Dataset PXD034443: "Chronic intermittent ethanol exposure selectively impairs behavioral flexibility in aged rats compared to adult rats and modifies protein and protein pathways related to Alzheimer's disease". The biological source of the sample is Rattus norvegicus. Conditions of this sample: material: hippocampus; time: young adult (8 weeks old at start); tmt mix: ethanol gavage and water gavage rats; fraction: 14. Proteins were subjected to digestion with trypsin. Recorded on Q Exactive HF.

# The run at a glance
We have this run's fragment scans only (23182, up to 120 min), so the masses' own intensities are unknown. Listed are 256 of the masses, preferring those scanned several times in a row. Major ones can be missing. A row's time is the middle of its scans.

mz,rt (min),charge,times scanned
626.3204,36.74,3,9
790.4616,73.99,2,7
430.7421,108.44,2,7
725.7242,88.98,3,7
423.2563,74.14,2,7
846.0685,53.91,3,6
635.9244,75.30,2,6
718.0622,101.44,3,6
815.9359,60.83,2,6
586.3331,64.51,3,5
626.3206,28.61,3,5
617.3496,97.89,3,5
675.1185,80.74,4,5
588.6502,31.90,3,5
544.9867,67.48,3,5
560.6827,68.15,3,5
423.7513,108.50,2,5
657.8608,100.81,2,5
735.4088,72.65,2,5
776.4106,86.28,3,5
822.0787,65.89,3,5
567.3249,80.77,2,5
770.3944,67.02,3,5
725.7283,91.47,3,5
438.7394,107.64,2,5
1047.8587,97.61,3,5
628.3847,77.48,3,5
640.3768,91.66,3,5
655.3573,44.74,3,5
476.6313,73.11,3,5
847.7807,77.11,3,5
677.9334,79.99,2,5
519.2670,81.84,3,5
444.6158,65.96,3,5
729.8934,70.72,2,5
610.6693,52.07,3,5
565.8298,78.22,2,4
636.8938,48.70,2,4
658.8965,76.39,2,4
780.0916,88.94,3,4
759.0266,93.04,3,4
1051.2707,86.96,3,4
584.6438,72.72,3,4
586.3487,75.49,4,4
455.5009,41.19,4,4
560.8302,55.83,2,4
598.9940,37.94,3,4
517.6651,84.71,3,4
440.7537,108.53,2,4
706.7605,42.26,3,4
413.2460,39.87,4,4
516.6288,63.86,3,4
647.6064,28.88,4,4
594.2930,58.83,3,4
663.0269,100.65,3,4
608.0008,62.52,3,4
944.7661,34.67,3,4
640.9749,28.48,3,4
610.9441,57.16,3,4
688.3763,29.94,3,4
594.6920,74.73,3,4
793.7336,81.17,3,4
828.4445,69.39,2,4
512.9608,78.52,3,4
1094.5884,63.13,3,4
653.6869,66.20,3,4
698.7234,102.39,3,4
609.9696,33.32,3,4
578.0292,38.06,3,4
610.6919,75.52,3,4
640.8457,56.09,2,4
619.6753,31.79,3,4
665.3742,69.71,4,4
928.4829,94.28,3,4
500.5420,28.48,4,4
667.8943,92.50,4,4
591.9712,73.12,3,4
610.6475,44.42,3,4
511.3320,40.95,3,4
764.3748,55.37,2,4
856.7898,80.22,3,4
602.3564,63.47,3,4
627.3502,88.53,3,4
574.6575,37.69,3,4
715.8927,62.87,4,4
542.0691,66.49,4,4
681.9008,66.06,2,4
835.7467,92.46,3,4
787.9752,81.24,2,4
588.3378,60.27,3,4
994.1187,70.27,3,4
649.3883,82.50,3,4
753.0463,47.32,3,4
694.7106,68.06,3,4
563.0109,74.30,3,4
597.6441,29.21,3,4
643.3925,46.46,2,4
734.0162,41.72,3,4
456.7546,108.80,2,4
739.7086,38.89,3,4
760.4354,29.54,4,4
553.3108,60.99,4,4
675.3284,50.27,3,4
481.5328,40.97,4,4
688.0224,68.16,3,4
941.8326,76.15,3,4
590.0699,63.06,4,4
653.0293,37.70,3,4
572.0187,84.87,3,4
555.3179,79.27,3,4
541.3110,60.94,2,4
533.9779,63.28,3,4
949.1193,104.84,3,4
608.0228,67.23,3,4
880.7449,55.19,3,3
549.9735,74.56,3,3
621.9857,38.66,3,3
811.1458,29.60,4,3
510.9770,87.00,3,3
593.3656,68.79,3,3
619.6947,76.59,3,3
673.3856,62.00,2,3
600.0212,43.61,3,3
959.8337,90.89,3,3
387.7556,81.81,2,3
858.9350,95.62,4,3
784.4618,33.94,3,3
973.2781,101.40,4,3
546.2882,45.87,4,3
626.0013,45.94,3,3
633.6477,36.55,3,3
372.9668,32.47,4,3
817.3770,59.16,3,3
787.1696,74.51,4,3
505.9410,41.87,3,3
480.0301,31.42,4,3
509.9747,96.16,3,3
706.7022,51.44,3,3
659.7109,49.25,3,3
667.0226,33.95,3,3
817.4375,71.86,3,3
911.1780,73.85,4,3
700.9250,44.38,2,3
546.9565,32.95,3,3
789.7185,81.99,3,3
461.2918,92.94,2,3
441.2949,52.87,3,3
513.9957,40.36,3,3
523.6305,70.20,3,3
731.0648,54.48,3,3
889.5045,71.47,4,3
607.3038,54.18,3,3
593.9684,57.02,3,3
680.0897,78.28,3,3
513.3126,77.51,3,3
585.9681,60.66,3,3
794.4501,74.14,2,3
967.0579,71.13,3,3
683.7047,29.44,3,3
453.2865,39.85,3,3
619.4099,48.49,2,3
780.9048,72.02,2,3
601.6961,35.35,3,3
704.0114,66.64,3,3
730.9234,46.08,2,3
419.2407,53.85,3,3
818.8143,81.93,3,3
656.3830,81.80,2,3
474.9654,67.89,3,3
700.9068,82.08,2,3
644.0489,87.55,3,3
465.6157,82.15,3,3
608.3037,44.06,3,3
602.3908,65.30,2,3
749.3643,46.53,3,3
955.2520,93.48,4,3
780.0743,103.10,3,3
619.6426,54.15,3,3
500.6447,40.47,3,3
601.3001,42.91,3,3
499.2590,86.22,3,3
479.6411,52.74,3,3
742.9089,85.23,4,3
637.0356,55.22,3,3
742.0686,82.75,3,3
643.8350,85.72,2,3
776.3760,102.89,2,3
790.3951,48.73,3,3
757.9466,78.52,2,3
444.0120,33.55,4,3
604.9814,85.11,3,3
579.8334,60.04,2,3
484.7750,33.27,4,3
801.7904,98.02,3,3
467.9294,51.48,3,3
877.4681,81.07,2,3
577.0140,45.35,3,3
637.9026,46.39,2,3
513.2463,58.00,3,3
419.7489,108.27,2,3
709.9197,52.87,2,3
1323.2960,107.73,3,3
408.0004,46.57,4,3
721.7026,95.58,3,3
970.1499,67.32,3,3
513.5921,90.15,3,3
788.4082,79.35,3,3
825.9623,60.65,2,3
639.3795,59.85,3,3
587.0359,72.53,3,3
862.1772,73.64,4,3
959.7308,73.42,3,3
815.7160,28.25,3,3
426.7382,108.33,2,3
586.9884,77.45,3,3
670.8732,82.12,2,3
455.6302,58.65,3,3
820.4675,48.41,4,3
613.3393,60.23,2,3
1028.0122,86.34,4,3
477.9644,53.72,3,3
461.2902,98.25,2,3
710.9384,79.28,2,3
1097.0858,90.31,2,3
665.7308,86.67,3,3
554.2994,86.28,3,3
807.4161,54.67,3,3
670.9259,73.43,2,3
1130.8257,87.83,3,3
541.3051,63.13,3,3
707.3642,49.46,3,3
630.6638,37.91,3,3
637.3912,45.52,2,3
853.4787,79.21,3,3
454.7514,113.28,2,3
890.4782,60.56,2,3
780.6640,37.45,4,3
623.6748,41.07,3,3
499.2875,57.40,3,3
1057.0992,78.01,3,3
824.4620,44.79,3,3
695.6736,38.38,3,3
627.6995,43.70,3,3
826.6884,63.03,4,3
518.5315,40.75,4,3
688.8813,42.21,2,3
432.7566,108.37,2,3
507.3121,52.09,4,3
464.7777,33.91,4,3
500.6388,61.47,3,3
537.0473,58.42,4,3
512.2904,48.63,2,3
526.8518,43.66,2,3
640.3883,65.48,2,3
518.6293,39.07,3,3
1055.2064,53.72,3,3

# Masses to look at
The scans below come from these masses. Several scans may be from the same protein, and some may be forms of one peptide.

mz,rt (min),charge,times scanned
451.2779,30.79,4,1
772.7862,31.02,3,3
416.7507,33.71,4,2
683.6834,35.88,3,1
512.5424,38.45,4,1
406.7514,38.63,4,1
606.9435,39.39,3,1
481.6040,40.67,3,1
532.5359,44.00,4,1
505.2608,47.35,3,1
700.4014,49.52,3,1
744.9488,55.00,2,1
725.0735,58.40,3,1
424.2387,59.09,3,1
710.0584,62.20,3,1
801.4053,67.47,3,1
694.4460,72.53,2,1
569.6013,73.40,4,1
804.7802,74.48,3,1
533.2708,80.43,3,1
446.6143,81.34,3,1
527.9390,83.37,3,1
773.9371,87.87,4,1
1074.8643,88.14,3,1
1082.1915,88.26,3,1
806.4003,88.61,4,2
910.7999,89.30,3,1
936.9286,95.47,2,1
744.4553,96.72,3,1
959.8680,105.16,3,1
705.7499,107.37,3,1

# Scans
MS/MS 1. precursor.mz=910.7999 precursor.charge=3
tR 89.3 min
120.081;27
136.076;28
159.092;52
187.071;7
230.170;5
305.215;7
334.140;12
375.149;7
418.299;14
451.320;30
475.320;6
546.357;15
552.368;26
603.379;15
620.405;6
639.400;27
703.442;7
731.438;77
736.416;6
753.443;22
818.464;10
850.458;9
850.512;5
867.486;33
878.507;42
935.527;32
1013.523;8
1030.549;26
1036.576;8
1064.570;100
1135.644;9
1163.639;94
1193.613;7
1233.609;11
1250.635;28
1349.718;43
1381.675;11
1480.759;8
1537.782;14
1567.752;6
Best hit: (+304.21)-LGAGQFGEVWMGYYNNSTK(+304.21)
Assignment confidence: 0.99
What each peak is:
120.081 immonium F
136.076 immonium Y
159.092 immonium W
187.071 int(GE)
305.215 tag ion
334.140 int(FGE)
375.149 int(WMG)
418.299 b1
451.320 y1
475.320 b2
546.357 b3
552.368 y2
603.379 b4
639.400 y3
703.442 a5
731.438 b5
736.416 y4-NH3
753.443 y4
850.458 y5-NH3
850.512 a6
867.486 y5
878.507 b6
935.527 b7
1013.523 y6-NH3
1030.549 y6
1036.576 a8
1064.570 b8
1135.644 a9
1163.639 b9
1193.613 y7
1233.609 y8-NH3
1250.635 y8
1349.718 b10
1381.675 y9
1480.759 b11
1537.782 b12
1567.752 y10

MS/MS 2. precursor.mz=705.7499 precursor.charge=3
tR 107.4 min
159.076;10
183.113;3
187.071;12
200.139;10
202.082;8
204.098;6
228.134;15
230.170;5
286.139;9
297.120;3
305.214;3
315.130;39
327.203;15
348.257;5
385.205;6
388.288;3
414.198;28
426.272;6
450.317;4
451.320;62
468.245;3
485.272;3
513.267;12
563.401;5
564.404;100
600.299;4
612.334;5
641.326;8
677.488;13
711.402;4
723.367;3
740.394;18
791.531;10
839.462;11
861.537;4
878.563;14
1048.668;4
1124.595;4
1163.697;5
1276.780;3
Best hit: DAQVVQVVLDGLSNILK(+304.21)
Assignment confidence: 0.99
What each peak is:
159.076 a2
187.071 b2
200.139 int(QV-CO)
202.082 int(SN)
228.134 int(QV)
286.139 int(LDG)
297.120 b3-H2O
305.214 tag ion
315.130 b3
327.203 int(QVV)
414.198 b4
426.272 int(VVQV)
451.320 y1
485.272 a5
513.267 b5
564.404 y2
641.326 b6
677.488 y3
723.367 b7-NH3
740.394 b7
791.531 y4
839.462 b8
861.537 y5-NH3
878.563 y5
1048.668 y7
1124.595 b11
1163.697 y8
1276.780 y9

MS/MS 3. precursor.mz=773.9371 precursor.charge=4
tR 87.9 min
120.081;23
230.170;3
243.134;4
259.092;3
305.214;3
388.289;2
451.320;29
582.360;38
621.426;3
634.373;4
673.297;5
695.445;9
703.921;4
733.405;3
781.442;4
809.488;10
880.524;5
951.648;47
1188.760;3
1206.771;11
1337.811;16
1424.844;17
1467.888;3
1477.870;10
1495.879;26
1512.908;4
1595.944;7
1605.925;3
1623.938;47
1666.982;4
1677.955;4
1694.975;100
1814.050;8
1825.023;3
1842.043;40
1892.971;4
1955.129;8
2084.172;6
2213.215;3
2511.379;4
Best hit: (+304.21)-TLK(+304.21)PGTMSAQAFLEEANLMK(+304.21)
Assignment confidence: 0.99
What each peak is:
120.081 immonium F
243.134 int(LE)
259.092 int(EE)
305.214 tag ion
451.320 y1
582.360 y2
695.445 y3
703.921 b8-H2O(2+)
809.488 y4
880.524 y5
951.648 b3
1188.760 b6-H2O
1206.771 b6
1337.811 b7
1424.844 b8
1467.888 a9
1477.870 b9-H2O
1495.879 b9
1595.944 a10
1605.925 b10-H2O
1623.938 b10
1666.982 a11
1677.955 b11-NH3
1694.975 b11
1814.050 a12
1825.023 b12-NH3
1842.043 b12
1955.129 b13
2084.172 b14
2213.215 b15
2511.379 b18

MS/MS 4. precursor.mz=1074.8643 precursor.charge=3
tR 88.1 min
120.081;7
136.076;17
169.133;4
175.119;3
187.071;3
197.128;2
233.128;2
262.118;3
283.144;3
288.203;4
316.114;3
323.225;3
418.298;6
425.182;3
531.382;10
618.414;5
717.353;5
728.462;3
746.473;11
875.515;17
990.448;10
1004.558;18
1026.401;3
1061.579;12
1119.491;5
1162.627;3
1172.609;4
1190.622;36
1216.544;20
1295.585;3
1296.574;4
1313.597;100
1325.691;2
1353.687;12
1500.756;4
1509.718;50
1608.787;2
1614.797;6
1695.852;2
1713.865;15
Best hit: (+304.21)-LLSQEEGEYFNVPVPPEGSEGNEELR
Assignment confidence: 0.99
What each peak is:
120.081 immonium F
136.076 immonium Y
169.133 int(VP-CO)
175.119 y1
187.071 int(EG)
197.128 int(VP)
262.118 int(FN)
288.203 y2
316.114 int(EEG)
418.298 b1
425.182 int(YFN)
531.382 b2
618.414 b3
717.353 y6
728.462 b4-H2O
746.473 b4
875.515 b5
990.448 y9
1004.558 b6
1061.579 b7
1119.491 y10
1162.627 a8
1172.609 b8-H2O
1190.622 b8
1216.544 y11
1295.585 y12-H2O
1296.574 y12-NH3
1313.597 y12
1325.691 a9
1353.687 b9
1500.756 b10
1509.718 y14
1608.787 y15
1614.797 b11
1695.852 b12-H2O
1713.865 b12

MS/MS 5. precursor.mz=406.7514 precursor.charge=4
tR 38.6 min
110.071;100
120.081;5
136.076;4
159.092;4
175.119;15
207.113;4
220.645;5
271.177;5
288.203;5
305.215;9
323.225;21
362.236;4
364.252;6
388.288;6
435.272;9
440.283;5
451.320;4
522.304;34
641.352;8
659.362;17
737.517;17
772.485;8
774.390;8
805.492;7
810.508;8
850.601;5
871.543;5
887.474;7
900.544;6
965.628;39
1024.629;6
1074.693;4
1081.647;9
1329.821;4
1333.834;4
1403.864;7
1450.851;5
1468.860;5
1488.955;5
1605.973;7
Best hit: (+304.21)-K(+304.21)IN(+0.98)HSFLR
Assignment confidence: 0.99
What each peak is:
110.071 immonium H
120.081 immonium F
175.119 y1
271.177 y2-NH3
288.203 y2
305.215 tag ion
435.272 y3
522.304 y4
641.352 y5-H2O
659.362 y5
737.517 b1
774.390 y6
850.601 b2
887.474 y7
965.628 b3

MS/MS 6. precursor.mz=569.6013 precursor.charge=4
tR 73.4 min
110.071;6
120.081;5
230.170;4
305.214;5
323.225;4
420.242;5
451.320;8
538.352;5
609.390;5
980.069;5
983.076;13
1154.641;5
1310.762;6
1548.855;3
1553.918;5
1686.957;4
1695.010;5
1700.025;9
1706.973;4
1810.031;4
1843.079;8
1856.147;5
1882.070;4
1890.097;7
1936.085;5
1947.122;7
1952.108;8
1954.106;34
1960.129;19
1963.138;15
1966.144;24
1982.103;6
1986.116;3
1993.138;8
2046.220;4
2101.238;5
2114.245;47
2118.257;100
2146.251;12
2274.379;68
Best hit: (+304.21)-DLK(+304.21)PENLLLASK(+304.21) with a sodium ion in place of a proton (+21.982 Da); the site is not settled
Assignment confidence: 0.40
Competing matches: something else, 0.60
What each peak is:
305.214 tag ion
420.242 b1
451.320 y1
538.352 y2
609.390 y3
1310.762 y9
1553.918 b8
1856.147 y11

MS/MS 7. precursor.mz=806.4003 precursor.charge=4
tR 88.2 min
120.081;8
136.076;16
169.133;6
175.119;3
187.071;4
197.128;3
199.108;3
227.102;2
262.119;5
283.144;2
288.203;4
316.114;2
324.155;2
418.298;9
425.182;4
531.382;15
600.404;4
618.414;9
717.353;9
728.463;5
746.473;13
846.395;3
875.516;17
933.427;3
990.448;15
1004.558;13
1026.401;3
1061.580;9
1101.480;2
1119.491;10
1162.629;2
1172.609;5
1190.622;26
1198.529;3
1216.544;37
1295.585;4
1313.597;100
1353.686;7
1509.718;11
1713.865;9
The same neutral mass as scan 4, at another charge and at about the same time. The peaks in common include that scan's y1, y2, y6, y9, y10, y11, y12 and y14.
Best hit: (+304.21)-LLSQEEGEYFNVPVPPEGSEGNEELR
Assignment confidence: 0.99
What each peak is:
120.081 immonium F
136.076 immonium Y
169.133 int(VP-CO)
175.119 y1
187.071 int(EG)
197.128 int(VP)
199.108 int(PE-CO)
227.102 int(PE)
262.119 int(FN)
288.203 y2
316.114 int(EEG)
324.155 int(PPE)
418.298 b1
425.182 int(YFN)
531.382 b2
600.404 b3-H2O
618.414 b3
717.353 y6
728.463 b4-H2O
746.473 b4
846.395 y7
875.516 b5
933.427 y8
990.448 y9
1004.558 b6
1061.580 b7
1101.480 y10-H2O
1119.491 y10
1162.629 a8
1172.609 b8-H2O
1190.622 b8
1198.529 y11-H2O
1216.544 y11
1295.585 y12-H2O
1313.597 y12
1353.686 b9
1509.718 y14
1713.865 b12

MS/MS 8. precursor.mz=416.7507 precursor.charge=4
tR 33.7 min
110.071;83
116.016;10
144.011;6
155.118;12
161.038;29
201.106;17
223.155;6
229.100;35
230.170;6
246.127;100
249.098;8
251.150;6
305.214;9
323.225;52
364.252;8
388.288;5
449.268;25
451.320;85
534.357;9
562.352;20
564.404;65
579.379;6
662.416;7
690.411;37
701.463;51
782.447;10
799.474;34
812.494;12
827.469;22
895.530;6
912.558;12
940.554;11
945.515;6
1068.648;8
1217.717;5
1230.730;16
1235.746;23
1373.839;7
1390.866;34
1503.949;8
Best hit: (+304.21)-C(+57.02)LGSIQHLK(+304.21)
Assignment confidence: 0.40
Competing matches: (+304.21)-C(+57.02)IGSIQHLK(+304.21), 0.40; (+304.21)-C(+57.02)IGSLQHIK(+304.21), 0.05
What each peak is (first sequence):
110.071 immonium H
305.214 tag ion
451.320 y1
564.404 y2
701.463 y3
812.494 y4-NH3
945.515 b6-H2O
1068.648 y7-H2O

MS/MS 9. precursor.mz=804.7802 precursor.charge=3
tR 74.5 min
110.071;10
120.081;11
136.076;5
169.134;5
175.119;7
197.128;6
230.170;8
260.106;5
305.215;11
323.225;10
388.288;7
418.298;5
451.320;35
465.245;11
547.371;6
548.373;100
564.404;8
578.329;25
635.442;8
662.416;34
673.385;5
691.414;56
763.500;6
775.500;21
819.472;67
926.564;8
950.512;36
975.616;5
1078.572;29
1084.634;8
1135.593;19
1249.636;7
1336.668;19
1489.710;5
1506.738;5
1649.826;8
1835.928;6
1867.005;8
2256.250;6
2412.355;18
Best hit: (+304.21)-C(+57.02)IIQMQGNSTSIINPK(+304.21)
Assignment confidence: 0.99
What each peak is:
260.106 int(QM)
305.215 tag ion
451.320 y1
465.245 b1
548.373 y2
578.329 b2
662.416 y3
691.414 b3
775.500 y4
819.472 b4
950.512 b5
975.616 y6
1078.572 b6
1135.593 b7
1249.636 b8
1336.668 b9
1506.738 b11-H2O

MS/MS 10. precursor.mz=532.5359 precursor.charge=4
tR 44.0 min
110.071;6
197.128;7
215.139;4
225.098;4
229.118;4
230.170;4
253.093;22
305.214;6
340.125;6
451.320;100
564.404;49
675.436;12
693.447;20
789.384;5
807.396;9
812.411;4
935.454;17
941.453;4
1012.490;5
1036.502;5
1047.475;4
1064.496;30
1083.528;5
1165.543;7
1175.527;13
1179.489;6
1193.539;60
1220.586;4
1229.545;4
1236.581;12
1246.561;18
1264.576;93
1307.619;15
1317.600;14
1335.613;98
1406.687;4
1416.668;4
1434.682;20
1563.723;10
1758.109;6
Best hit: (+304.21)-DHSYQEEAAVELK(+304.21)
Assignment confidence: 0.98
What each peak is:
110.071 immonium H
225.098 int(HS)
229.118 int(VE)
305.214 tag ion
451.320 y1
564.404 y2
675.436 y3-H2O
693.447 y3
789.384 b4-H2O
807.396 b4
935.454 b5
1036.502 a6
1047.475 b6-NH3
1064.496 b6
1165.543 a7
1175.527 b7-H2O
1193.539 b7
1236.581 a8
1246.561 b8-H2O
1264.576 b8
1307.619 a9
1317.600 b9-H2O
1335.613 b9
1406.687 a10
1416.668 b10-H2O
1434.682 b10
1563.723 b11

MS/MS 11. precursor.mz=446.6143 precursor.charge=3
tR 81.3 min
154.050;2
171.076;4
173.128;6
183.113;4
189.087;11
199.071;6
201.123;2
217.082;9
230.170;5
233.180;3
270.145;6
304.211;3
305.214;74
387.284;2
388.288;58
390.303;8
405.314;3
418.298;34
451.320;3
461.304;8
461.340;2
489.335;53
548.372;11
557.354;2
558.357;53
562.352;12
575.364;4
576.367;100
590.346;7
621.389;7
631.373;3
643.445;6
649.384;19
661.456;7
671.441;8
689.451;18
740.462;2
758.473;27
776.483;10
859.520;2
Best hit: (+304.21)-LGDSIPK(+304.21)
Assignment confidence: 0.35
Competing matches: (+304.21)-IGSDPLK(+304.21), 0.20; something else, 0.45
What each peak is (first sequence):
305.214 tag ion
390.303 a1
418.298 b1
451.320 y1
548.372 y2
562.352 a3
590.346 b3
643.445 y3-H2O
661.456 y3

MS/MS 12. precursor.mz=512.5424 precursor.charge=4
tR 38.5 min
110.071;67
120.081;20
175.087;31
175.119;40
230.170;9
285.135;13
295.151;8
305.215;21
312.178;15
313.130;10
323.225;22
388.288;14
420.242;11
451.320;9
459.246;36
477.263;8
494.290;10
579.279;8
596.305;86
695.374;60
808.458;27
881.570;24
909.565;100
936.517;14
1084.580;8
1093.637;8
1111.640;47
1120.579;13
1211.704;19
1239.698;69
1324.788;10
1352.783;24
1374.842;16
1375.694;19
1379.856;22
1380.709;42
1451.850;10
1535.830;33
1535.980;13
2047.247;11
Best hit: (+304.21)-DGK(+304.21)W(+15.99)QIVHFHR
Assignment confidence: 0.90
What each peak is:
110.071 immonium H
120.081 immonium F
175.119 y1
285.135 int(HF)
295.151 y2-NH3
305.215 tag ion
312.178 y2
420.242 b1
459.246 y3
477.263 b2
579.279 y4-NH3
596.305 y4
695.374 y5
808.458 y6
881.570 a3
909.565 b3
936.517 y7
1093.637 b4-H2O
1111.640 b4
1211.704 a5
1239.698 b5
1324.788 a6
1352.783 b6
1451.850 b7

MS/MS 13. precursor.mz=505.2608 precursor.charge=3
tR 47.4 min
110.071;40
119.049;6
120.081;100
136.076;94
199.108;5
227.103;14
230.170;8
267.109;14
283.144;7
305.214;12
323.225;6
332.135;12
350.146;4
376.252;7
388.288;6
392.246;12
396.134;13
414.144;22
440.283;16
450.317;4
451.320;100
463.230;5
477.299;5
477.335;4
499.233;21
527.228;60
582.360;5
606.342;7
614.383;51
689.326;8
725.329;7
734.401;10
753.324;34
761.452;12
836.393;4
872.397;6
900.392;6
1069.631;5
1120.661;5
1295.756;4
Best hit: HEM(+15.99)LPEFYK(+304.21)
Assignment confidence: 0.99
What each peak is:
110.071 immonium H
120.081 immonium F
136.076 immonium Y
199.108 int(PE-CO)
227.103 int(PE)
267.109 b2
305.214 tag ion
350.146 b3-CH4SO
396.134 b3-H2O
414.144 b3
451.320 y1
463.230 b4-CH4SO
499.233 a4
527.228 b4
614.383 y2
689.326 b6-CH4SO
725.329 a6
753.324 b6
761.452 y3
836.393 b7-CH4SO
872.397 a7
900.392 b7

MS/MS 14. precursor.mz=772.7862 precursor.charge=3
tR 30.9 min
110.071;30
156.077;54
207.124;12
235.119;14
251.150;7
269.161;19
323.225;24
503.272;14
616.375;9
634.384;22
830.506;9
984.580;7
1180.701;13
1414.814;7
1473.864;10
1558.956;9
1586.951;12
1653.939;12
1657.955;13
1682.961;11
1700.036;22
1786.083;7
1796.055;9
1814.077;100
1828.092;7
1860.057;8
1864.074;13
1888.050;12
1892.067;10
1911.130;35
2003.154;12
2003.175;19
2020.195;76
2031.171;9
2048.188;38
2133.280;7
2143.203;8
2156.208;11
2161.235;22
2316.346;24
Best hit: (+304.21)-NSK(+304.21)PVHTTILNPHIH
Assignment confidence: 0.99
What each peak is:
110.071 immonium H
156.077 y1
207.124 int(PH-CO)
235.119 int(PH)
251.150 y2-H2O
269.161 y2
503.272 y4
1473.864 b8
1558.956 a9
1586.951 b9
1700.036 b10
1786.083 a11
1796.055 b11-H2O
1814.077 b11
1911.130 b12
2020.195 a13
2031.171 b13-NH3
2048.188 b13
2316.346 p

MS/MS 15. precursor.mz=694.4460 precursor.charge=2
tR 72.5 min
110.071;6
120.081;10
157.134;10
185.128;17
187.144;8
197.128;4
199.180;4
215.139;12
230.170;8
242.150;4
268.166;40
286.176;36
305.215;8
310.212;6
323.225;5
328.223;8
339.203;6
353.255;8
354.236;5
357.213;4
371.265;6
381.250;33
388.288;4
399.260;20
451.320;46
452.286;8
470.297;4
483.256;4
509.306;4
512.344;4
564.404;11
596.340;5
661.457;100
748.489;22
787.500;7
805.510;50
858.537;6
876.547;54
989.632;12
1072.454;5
Best hit: ALTLIAGSPLK(+304.21)
Assignment confidence: 0.99
What each peak is:
157.134 a2
185.128 b2
187.144 int(LT-CO)
197.128 int(LT-H2O)
215.139 int(LT)
242.150 int(IAG)
268.166 b3-H2O
286.176 b3
305.215 tag ion
310.212 int(LTL-H2O)
328.223 int(LTL)
371.265 a4
381.250 b4-H2O
399.260 b4
451.320 y1
512.344 b5
564.404 y2
661.457 y3
748.489 y4
787.500 y5-H2O
805.510 y5
858.537 y6-H2O
876.547 y6
989.632 y7

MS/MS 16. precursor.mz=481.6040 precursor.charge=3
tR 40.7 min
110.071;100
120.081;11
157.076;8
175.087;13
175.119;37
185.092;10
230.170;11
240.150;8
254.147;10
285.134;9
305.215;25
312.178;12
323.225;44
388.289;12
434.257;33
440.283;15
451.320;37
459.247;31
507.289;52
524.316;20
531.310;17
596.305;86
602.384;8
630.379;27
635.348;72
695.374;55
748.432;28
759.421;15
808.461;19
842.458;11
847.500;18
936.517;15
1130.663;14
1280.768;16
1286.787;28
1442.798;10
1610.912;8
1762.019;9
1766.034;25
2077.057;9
Relative to scan 12, this peptide measures about 604.35 Da lighter. The peaks in common include scan 12's y1, y2, y3, y4, y5, y6 and y7. Moved by the same mass: scan 12's b4 to 507.289 (b1 here), b5 to 635.348 (b2 here), b6 to 748.432 (b3 here), b7 to 847.500 (b4 here).
Best hit: (+304.21)-W(+15.99)QIVHFHR
Assignment confidence: 0.90
What each peak is:
110.071 immonium H
120.081 immonium F
175.119 y1
285.134 int(HF)
305.215 tag ion
312.178 y2
459.247 y3
507.289 b1
596.305 y4
635.348 b2
695.374 y5
748.432 b3
808.461 y6
847.500 b4
936.517 y7
1442.798 p

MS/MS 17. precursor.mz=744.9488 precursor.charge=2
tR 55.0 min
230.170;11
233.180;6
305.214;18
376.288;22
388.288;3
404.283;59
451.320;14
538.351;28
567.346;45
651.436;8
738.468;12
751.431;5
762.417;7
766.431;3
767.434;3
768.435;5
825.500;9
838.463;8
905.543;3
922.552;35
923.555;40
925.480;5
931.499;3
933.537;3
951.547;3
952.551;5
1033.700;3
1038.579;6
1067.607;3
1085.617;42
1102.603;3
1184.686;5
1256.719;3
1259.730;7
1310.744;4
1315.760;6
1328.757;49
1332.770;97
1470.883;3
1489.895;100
Best hit: (+304.21)-VYPSSLSK(+304.21)
Assignment confidence: 0.99
What each peak is:
305.214 tag ion
376.288 a1
404.283 b1
451.320 y1
538.351 y2
567.346 b2
651.436 y3
738.468 y4
751.431 b4
825.500 y5
838.463 b5
922.552 y6
923.555 a6
933.537 b6-H2O
951.547 b6
1038.579 b7
1067.607 y7-H2O
1085.617 y7

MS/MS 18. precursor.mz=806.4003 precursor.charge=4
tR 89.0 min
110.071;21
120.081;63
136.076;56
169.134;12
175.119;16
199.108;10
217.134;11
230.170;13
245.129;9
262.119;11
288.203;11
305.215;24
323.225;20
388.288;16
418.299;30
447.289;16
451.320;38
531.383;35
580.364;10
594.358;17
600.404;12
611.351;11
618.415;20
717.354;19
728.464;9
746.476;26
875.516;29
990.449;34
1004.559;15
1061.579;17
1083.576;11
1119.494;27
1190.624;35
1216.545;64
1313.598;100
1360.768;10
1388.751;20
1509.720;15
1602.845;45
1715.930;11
Same precursor as scan 7. Shared peaks include that scan's y1, y2, y6, y9, y10, y11, y12 and y14.
Best hit: (+304.21)-LLSQEEGEYFNVPVPPEGSEGNEELR
Assignment confidence: 0.99
What each peak is:
120.081 immonium F
136.076 immonium Y
175.119 y1
262.119 int(FN)
288.203 y2
305.215 tag ion
418.299 b1
531.383 b2
600.404 b3-H2O
618.415 b3
717.354 y6
728.464 b4-H2O
746.476 b4
875.516 b5
990.449 y9
1004.559 b6
1061.579 b7
1119.494 y10
1190.624 b8
1216.545 y11
1313.598 y12
1509.720 y14

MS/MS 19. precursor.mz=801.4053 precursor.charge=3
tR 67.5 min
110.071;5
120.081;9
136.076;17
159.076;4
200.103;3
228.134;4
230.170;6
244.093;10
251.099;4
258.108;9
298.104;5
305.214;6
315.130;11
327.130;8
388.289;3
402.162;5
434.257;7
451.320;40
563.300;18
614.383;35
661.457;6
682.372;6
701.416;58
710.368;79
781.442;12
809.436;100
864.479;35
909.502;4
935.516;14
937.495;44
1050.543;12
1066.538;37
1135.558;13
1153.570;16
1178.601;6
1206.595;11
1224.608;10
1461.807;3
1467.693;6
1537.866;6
Best hit: (+304.21)-EEFVQESAQDAYSYK(+304.21)
Assignment confidence: 0.99
What each peak is:
120.081 immonium F
136.076 immonium Y
159.076 int(SA)
200.103 int(AQ)
228.134 int(VQ)
244.093 int(QD)
258.108 int(QE)
305.214 tag ion
315.130 int(AQD)
402.162 int(SAQD)
434.257 b1
451.320 y1
563.300 b2
614.383 y2
682.372 a3
701.416 y3
710.368 b3
781.442 a4
809.436 b4
864.479 y4
909.502 a5
935.516 y5
937.495 b5
1050.543 y6
1066.538 b6
1135.558 b7-H2O
1153.570 b7
1178.601 y7
1206.595 b8-H2O
1224.608 b8
1467.693 b10

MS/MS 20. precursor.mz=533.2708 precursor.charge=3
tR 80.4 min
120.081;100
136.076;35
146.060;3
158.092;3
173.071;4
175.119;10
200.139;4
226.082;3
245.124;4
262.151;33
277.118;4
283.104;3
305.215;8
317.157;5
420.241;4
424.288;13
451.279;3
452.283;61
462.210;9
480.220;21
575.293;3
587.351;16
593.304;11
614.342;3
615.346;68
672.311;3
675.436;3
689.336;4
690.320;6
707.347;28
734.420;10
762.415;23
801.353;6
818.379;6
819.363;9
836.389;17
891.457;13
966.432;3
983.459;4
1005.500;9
Best hit: (+304.21)-FYFENLW(+31.99)SR
Assignment confidence: 0.90
What each peak is:
120.081 immonium F
136.076 immonium Y
158.092 y1-NH3
175.119 y1
245.124 y2-NH3
262.151 y2
277.118 int(FE)
305.215 tag ion
424.288 a1
452.283 b1
462.210 y3-H2O
480.220 y3
575.293 y4-H2O
587.351 a2
593.304 y4
615.346 b2
689.336 y5-H2O
690.320 y5-NH3
707.347 y5
734.420 a3
762.415 b3
818.379 y6-H2O
819.363 y6-NH3
836.389 y6
891.457 b4
966.432 y7-NH3
983.459 y7
1005.500 b5

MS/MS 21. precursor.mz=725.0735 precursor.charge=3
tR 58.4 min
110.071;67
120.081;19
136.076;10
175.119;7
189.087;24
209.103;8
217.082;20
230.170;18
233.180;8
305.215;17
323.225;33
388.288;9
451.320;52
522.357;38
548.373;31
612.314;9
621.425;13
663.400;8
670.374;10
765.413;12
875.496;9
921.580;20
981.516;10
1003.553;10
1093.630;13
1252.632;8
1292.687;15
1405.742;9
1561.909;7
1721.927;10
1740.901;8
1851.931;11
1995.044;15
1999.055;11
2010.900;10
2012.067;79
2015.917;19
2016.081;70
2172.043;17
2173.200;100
Best hit: (+304.21)-FC(+57.02)IQQVGDVTNRK(+304.21)
Assignment confidence: 0.99
What each peak is:
120.081 immonium F
305.215 tag ion
451.320 y1
612.314 b2
921.580 y5
981.516 b5
1093.630 y7
1252.632 b8
1561.909 y11
1721.927 y12
2173.200 p

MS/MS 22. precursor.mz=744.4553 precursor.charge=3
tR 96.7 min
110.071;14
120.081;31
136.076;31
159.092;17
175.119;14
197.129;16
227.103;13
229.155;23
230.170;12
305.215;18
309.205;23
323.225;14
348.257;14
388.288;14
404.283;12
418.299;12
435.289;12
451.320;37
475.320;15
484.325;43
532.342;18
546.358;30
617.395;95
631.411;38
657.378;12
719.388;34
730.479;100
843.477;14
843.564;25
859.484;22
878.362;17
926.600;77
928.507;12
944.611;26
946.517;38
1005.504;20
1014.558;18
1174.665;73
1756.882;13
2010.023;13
Best hit: (+304.21)-AVAALLTIPEAEK(+304.21)SPL
Assignment confidence: 0.95
What each peak is:
227.103 int(PE)
229.155 y2
305.215 tag ion
348.257 a1
475.320 b2
546.358 b3
617.395 b4
730.479 b5
843.564 b6
859.484 int(PEAEK(+304.21))
926.600 b7-H2O
944.611 b7
946.517 int(PEAEK(+304.21)S)
1174.665 y8

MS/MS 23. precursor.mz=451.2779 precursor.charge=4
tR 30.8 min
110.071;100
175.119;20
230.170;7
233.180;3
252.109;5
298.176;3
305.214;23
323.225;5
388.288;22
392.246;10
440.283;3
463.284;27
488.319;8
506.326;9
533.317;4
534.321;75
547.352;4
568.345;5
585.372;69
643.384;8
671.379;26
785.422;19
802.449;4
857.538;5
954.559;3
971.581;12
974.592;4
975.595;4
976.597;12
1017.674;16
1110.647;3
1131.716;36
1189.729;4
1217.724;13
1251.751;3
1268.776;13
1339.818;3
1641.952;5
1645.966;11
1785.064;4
Best hit: (+304.21)-SAAHNK(+304.21)PSLIR
Assignment confidence: 0.99
What each peak is:
110.071 immonium H
175.119 y1
252.109 int(HN)
298.176 int(PSL)
305.214 tag ion
392.246 b1
463.284 b2
488.319 y4
506.326 a3
534.321 b3
547.352 int(NK(+304.21))
568.345 y5-NH3
585.372 y5
643.384 a4
671.379 b4
785.422 b5
1017.674 y6
1131.716 y7
1189.729 a6
1217.724 b6
1251.751 y8-NH3
1268.776 y8
1339.818 y9

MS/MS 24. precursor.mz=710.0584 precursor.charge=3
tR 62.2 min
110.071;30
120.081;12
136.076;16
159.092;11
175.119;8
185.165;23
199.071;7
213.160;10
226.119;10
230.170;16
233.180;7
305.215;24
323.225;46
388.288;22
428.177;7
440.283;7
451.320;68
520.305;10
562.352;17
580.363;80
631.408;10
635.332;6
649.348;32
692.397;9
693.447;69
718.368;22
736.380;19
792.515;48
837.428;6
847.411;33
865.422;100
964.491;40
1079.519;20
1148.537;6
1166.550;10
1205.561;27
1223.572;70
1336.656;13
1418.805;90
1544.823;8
Best hit: (+304.21)-SQESEVDSGIVIEK(+304.21)
Assignment confidence: 0.99
What each peak is:
185.165 int(IV-CO)
213.160 int(IV)
305.215 tag ion
451.320 y1
520.305 b2
562.352 y2-H2O
580.363 y2
649.348 b3
693.447 y3
718.368 b4-H2O
736.380 b4
792.515 y4
837.428 a5
847.411 b5-H2O
865.422 b5
964.491 b6
1079.519 b7
1148.537 b8-H2O
1166.550 b8
1205.561 b9-H2O
1223.572 b9
1336.656 b10

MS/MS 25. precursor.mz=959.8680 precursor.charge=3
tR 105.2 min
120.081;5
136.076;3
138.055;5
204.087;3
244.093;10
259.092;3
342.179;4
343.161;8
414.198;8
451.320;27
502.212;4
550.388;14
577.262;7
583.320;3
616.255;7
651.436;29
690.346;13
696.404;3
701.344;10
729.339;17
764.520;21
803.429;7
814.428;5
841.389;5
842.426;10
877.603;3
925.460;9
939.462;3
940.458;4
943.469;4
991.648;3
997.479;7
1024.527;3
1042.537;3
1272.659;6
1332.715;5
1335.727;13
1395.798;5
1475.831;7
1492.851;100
Best hit: DQVAYLIQQNVIPPFC(+57.02)NLLTVK(+304.21)
Assignment confidence: 0.99
What each peak is:
120.081 immonium F
136.076 immonium Y
244.093 b2
342.179 int(QNV)
343.161 b3
414.198 b4
451.320 y1
502.212 int(PPFC(+57.02))
550.388 y2
577.262 b5
616.255 int(PPFC(+57.02)N)
651.436 y3
690.346 b6
729.339 int(PPFC(+57.02)NL)
764.520 y4
803.429 b7
877.603 y5
991.648 y6
1272.659 b11
1395.798 y9
1475.831 y10-NH3
1492.851 y10

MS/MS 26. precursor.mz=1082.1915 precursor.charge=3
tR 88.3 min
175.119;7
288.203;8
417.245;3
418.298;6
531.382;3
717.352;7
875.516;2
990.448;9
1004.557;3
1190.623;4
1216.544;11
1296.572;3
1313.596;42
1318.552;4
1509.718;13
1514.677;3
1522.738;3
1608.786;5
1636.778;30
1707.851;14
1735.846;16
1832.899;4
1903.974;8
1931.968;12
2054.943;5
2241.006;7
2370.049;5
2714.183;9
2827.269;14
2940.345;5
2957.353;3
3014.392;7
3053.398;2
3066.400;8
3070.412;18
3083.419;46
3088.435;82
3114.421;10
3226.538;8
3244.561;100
Best hit: no confident match

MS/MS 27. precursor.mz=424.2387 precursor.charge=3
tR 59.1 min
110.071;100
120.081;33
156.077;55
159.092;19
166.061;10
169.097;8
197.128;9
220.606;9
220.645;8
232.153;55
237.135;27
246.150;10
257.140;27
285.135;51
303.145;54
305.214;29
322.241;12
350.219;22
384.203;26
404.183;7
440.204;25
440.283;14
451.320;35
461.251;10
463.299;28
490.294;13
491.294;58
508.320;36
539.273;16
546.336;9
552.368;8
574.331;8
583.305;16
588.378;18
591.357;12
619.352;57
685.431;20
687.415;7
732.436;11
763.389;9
Best hit: (+304.21)-WQIVHFH
Assignment confidence: 0.99
What each peak is:
110.071 immonium H
120.081 immonium F
156.077 y1
159.092 immonium W
220.606 y3(2+)
237.135 int(VH)
285.135 y2-H2O
303.145 y2
305.214 tag ion
350.219 int(IVH)
384.203 int(VHF)
440.204 y3
463.299 a1
491.294 b1
539.273 y4
591.357 a2
619.352 b2
732.436 b3
763.389 y6-NH3

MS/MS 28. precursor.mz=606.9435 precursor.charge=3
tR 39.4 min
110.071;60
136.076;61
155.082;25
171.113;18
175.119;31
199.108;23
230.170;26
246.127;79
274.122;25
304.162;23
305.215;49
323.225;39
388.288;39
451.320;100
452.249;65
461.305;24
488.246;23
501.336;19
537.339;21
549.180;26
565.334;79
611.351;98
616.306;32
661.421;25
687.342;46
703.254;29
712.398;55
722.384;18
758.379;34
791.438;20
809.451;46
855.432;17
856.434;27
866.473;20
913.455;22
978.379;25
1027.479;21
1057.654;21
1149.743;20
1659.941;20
Best hit: C(+57.02)IC(+57.02)DPGYSGPTC(+57.02)K(+304.21)
Assignment confidence: 0.99
What each peak is:
136.076 immonium Y
246.127 a2
274.122 b2
305.215 tag ion
451.320 y1
549.180 b4
611.351 y2
703.254 b6
712.398 y3
791.438 y4-H2O
809.451 y4
866.473 y5

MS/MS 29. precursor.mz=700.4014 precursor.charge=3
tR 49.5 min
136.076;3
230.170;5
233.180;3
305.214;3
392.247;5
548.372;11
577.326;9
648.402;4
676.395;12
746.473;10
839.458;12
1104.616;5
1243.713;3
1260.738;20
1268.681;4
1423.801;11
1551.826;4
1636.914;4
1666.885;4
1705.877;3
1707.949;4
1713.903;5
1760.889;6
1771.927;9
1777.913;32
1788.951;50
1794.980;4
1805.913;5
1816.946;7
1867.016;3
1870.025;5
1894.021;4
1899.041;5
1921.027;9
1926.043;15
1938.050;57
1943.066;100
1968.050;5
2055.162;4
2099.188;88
Best hit: (+304.21)-SANVYPNFRPTPK(+304.21)
Assignment confidence: 0.99
What each peak is:
136.076 immonium Y
305.214 tag ion
392.247 b1
548.372 y2
577.326 b3
648.402 a4
676.395 b4
746.473 y4
839.458 b5
1243.713 y8-NH3
1260.738 y8
1423.801 y9
1551.826 b11
1636.914 y11
1707.949 y12
2099.188 p

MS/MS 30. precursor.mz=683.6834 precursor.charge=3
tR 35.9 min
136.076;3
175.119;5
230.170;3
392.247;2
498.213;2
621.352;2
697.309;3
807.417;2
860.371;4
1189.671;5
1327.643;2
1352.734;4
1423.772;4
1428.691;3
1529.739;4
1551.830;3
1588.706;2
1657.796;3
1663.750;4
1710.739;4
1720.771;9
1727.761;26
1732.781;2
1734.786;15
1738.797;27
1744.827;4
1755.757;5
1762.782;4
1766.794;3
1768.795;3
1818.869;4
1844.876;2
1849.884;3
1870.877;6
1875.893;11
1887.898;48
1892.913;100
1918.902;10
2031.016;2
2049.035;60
Best hit: unknown

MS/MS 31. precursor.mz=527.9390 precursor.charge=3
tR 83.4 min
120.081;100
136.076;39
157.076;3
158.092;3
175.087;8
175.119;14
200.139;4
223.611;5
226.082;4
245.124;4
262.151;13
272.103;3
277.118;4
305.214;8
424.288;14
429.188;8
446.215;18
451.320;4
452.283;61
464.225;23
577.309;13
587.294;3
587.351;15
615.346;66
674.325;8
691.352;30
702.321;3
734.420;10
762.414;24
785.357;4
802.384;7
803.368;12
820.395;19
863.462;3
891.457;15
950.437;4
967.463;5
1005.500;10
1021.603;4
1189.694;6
Against scan 20, the neutral mass is about 16.00 Da lighter. Shared peaks include that scan's b1, b2, b3, b4, b5, y1 and y2. Moved by the same mass: that scan's y3 to 464.225, y4 to 577.309, y5 to 691.352, y6 to 820.395, y7 to 967.463.
Best hit: (+304.21)-FYFENLW(+15.99)SR
Assignment confidence: 0.90
What each peak is:
120.081 immonium F
136.076 immonium Y
158.092 y1-NH3
175.119 y1
223.611 y3-H2O(2+)
245.124 y2-NH3
262.151 y2
277.118 int(FE)
305.214 tag ion
424.288 a1
446.215 y3-H2O
452.283 b1
464.225 y3
577.309 y4
587.351 a2
615.346 b2
674.325 y5-NH3
691.352 y5
734.420 a3
762.414 b3
802.384 y6-H2O
803.368 y6-NH3
820.395 y6
863.462 a4
891.457 b4
950.437 y7-NH3
967.463 y7
1005.500 b5

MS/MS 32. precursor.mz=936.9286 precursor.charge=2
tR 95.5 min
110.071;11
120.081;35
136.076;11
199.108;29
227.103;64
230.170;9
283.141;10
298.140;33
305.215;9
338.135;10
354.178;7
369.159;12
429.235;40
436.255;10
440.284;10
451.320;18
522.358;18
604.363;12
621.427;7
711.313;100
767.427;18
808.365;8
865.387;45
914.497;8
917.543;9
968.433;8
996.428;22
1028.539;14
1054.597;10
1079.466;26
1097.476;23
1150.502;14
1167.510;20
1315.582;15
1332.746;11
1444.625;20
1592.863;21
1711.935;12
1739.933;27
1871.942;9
Best hit: (+304.21)-MC(+57.02)DPGMTAFEPEAL
Assignment confidence: 0.99
What each peak is:
120.081 immonium F
199.108 int(EP-CO)
227.103 int(EP)
298.140 int(PEA)
305.215 tag ion
429.235 y4
436.255 b1
711.313 b3
808.365 b4
865.387 b5
968.433 a6
996.428 b6
1079.466 b7-H2O
1097.476 b7
1150.502 b8-H2O
1315.582 b9
1444.625 b10

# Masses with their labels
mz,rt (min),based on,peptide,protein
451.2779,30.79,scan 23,(+304.21)-SAAHNK(+304.21)PSLIR,Cand1
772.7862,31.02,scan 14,(+304.21)-NSK(+304.21)PVHTTILNPHIH,Camk2a
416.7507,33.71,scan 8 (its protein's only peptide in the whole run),(+304.21)-C(+57.02)LGSIQHLK(+304.21) (I or L uncertain),Abca2 (rests on one peptide)
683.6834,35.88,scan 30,unknown,-
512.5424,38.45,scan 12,(+304.21)-DGK(+304.21)W(+15.99)QIVHFHR,Camk2a
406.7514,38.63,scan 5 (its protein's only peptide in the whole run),(+304.21)-K(+304.21)IN(+0.98)HSFLR,Ppp2r2c (rests on one peptide)
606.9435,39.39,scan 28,C(+57.02)IC(+57.02)DPGYSGPTC(+57.02)K(+304.21),Reln
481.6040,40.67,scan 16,(+304.21)-W(+15.99)QIVHFHR,Camk2a
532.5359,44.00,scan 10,(+304.21)-DHSYQEEAAVELK(+304.21),Mog
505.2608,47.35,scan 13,HEM(+15.99)LPEFYK(+304.21),Cand1
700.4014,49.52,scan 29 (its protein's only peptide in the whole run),(+304.21)-SANVYPNFRPTPK(+304.21),Ndufb4 (rests on one peptide)
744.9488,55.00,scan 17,(+304.21)-VYPSSLSK(+304.21),Cand1
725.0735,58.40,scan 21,(+304.21)-FC(+57.02)IQQVGDVTNRK(+304.21),Ptpra
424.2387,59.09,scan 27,(+304.21)-WQIVHFH,Camk2a
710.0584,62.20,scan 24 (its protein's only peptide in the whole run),(+304.21)-SQESEVDSGIVIEK(+304.21),Tpcn1 (rests on one peptide)
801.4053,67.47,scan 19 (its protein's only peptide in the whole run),(+304.21)-EEFVQESAQDAYSYK(+304.21),Slc17a6 (rests on one peptide)
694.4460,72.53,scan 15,ALTLIAGSPLK(+304.21),Cand1
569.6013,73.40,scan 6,(+304.21)-DLK(+304.21)PENLLLASK(+304.21) with a sodium ion in place of a proton (+21.982 Da); the site is not settled (only a guess),"Camk2a (or a close relative), if the peptide is right"
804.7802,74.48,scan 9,(+304.21)-C(+57.02)IIQMQGNSTSIINPK(+304.21),Kif1b
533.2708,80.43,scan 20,(+304.21)-FYFENLW(+31.99)SR,Camk2a
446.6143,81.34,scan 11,(+304.21)-LGDSIPK(+304.21) (only a guess),"Kif1b, if the peptide is right"
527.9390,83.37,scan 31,(+304.21)-FYFENLW(+15.99)SR,Camk2a
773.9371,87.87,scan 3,(+304.21)-TLK(+304.21)PGTMSAQAFLEEANLMK(+304.21),Lyn
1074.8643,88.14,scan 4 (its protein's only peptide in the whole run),(+304.21)-LLSQEEGEYFNVPVPPEGSEGNEELR,Prkcb (rests on one peptide)
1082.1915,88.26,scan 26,unknown,-
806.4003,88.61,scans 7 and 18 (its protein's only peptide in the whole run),(+304.21)-LLSQEEGEYFNVPVPPEGSEGNEELR,Prkcb (rests on one peptide)
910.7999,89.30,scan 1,(+304.21)-LGAGQFGEVWMGYYNNSTK(+304.21),Lyn
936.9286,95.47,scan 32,(+304.21)-MC(+57.02)DPGMTAFEPEAL,Camk2a
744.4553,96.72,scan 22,(+304.21)-AVAALLTIPEAEK(+304.21)SPL,Cand1
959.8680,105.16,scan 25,DQVAYLIQQNVIPPFC(+57.02)NLLTVK(+304.21),Kpna4
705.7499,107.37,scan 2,DAQVVQVVLDGLSNILK(+304.21),Kpna4

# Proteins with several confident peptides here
- Scans 1 and 3: 2 peptides of Tyrosine-protein kinase Lyn (Lyn, Q07014). These scans cover residues 253-271 and 276-295 of its 512 residues.
- Scans 2 and 25: 2 peptides of Karyopherin subunit alpha 4 (Kpna4, F7FQB8). These scans cover residues 502-540 of its 621 residues.
- Scans 12, 14, 16, 20, 27, 31 and 32: 6 peptides of Calcium/calmodulin-dependent protein kinase type II subunit alpha (Camk2a, P11275). These scans cover residues 372-385, 397-420 and 459-469 of its 478 residues. Scan 6 may belong here too.
- Scans 13, 15, 17, 22 and 23: 5 peptides of Cullin-associated NEDD8-dissociated protein 1 (Cand1, P97536). These scans cover residues 365-373, 631-641, 722-729, 1032-1042 and 1179-1194 of its 1230 residues.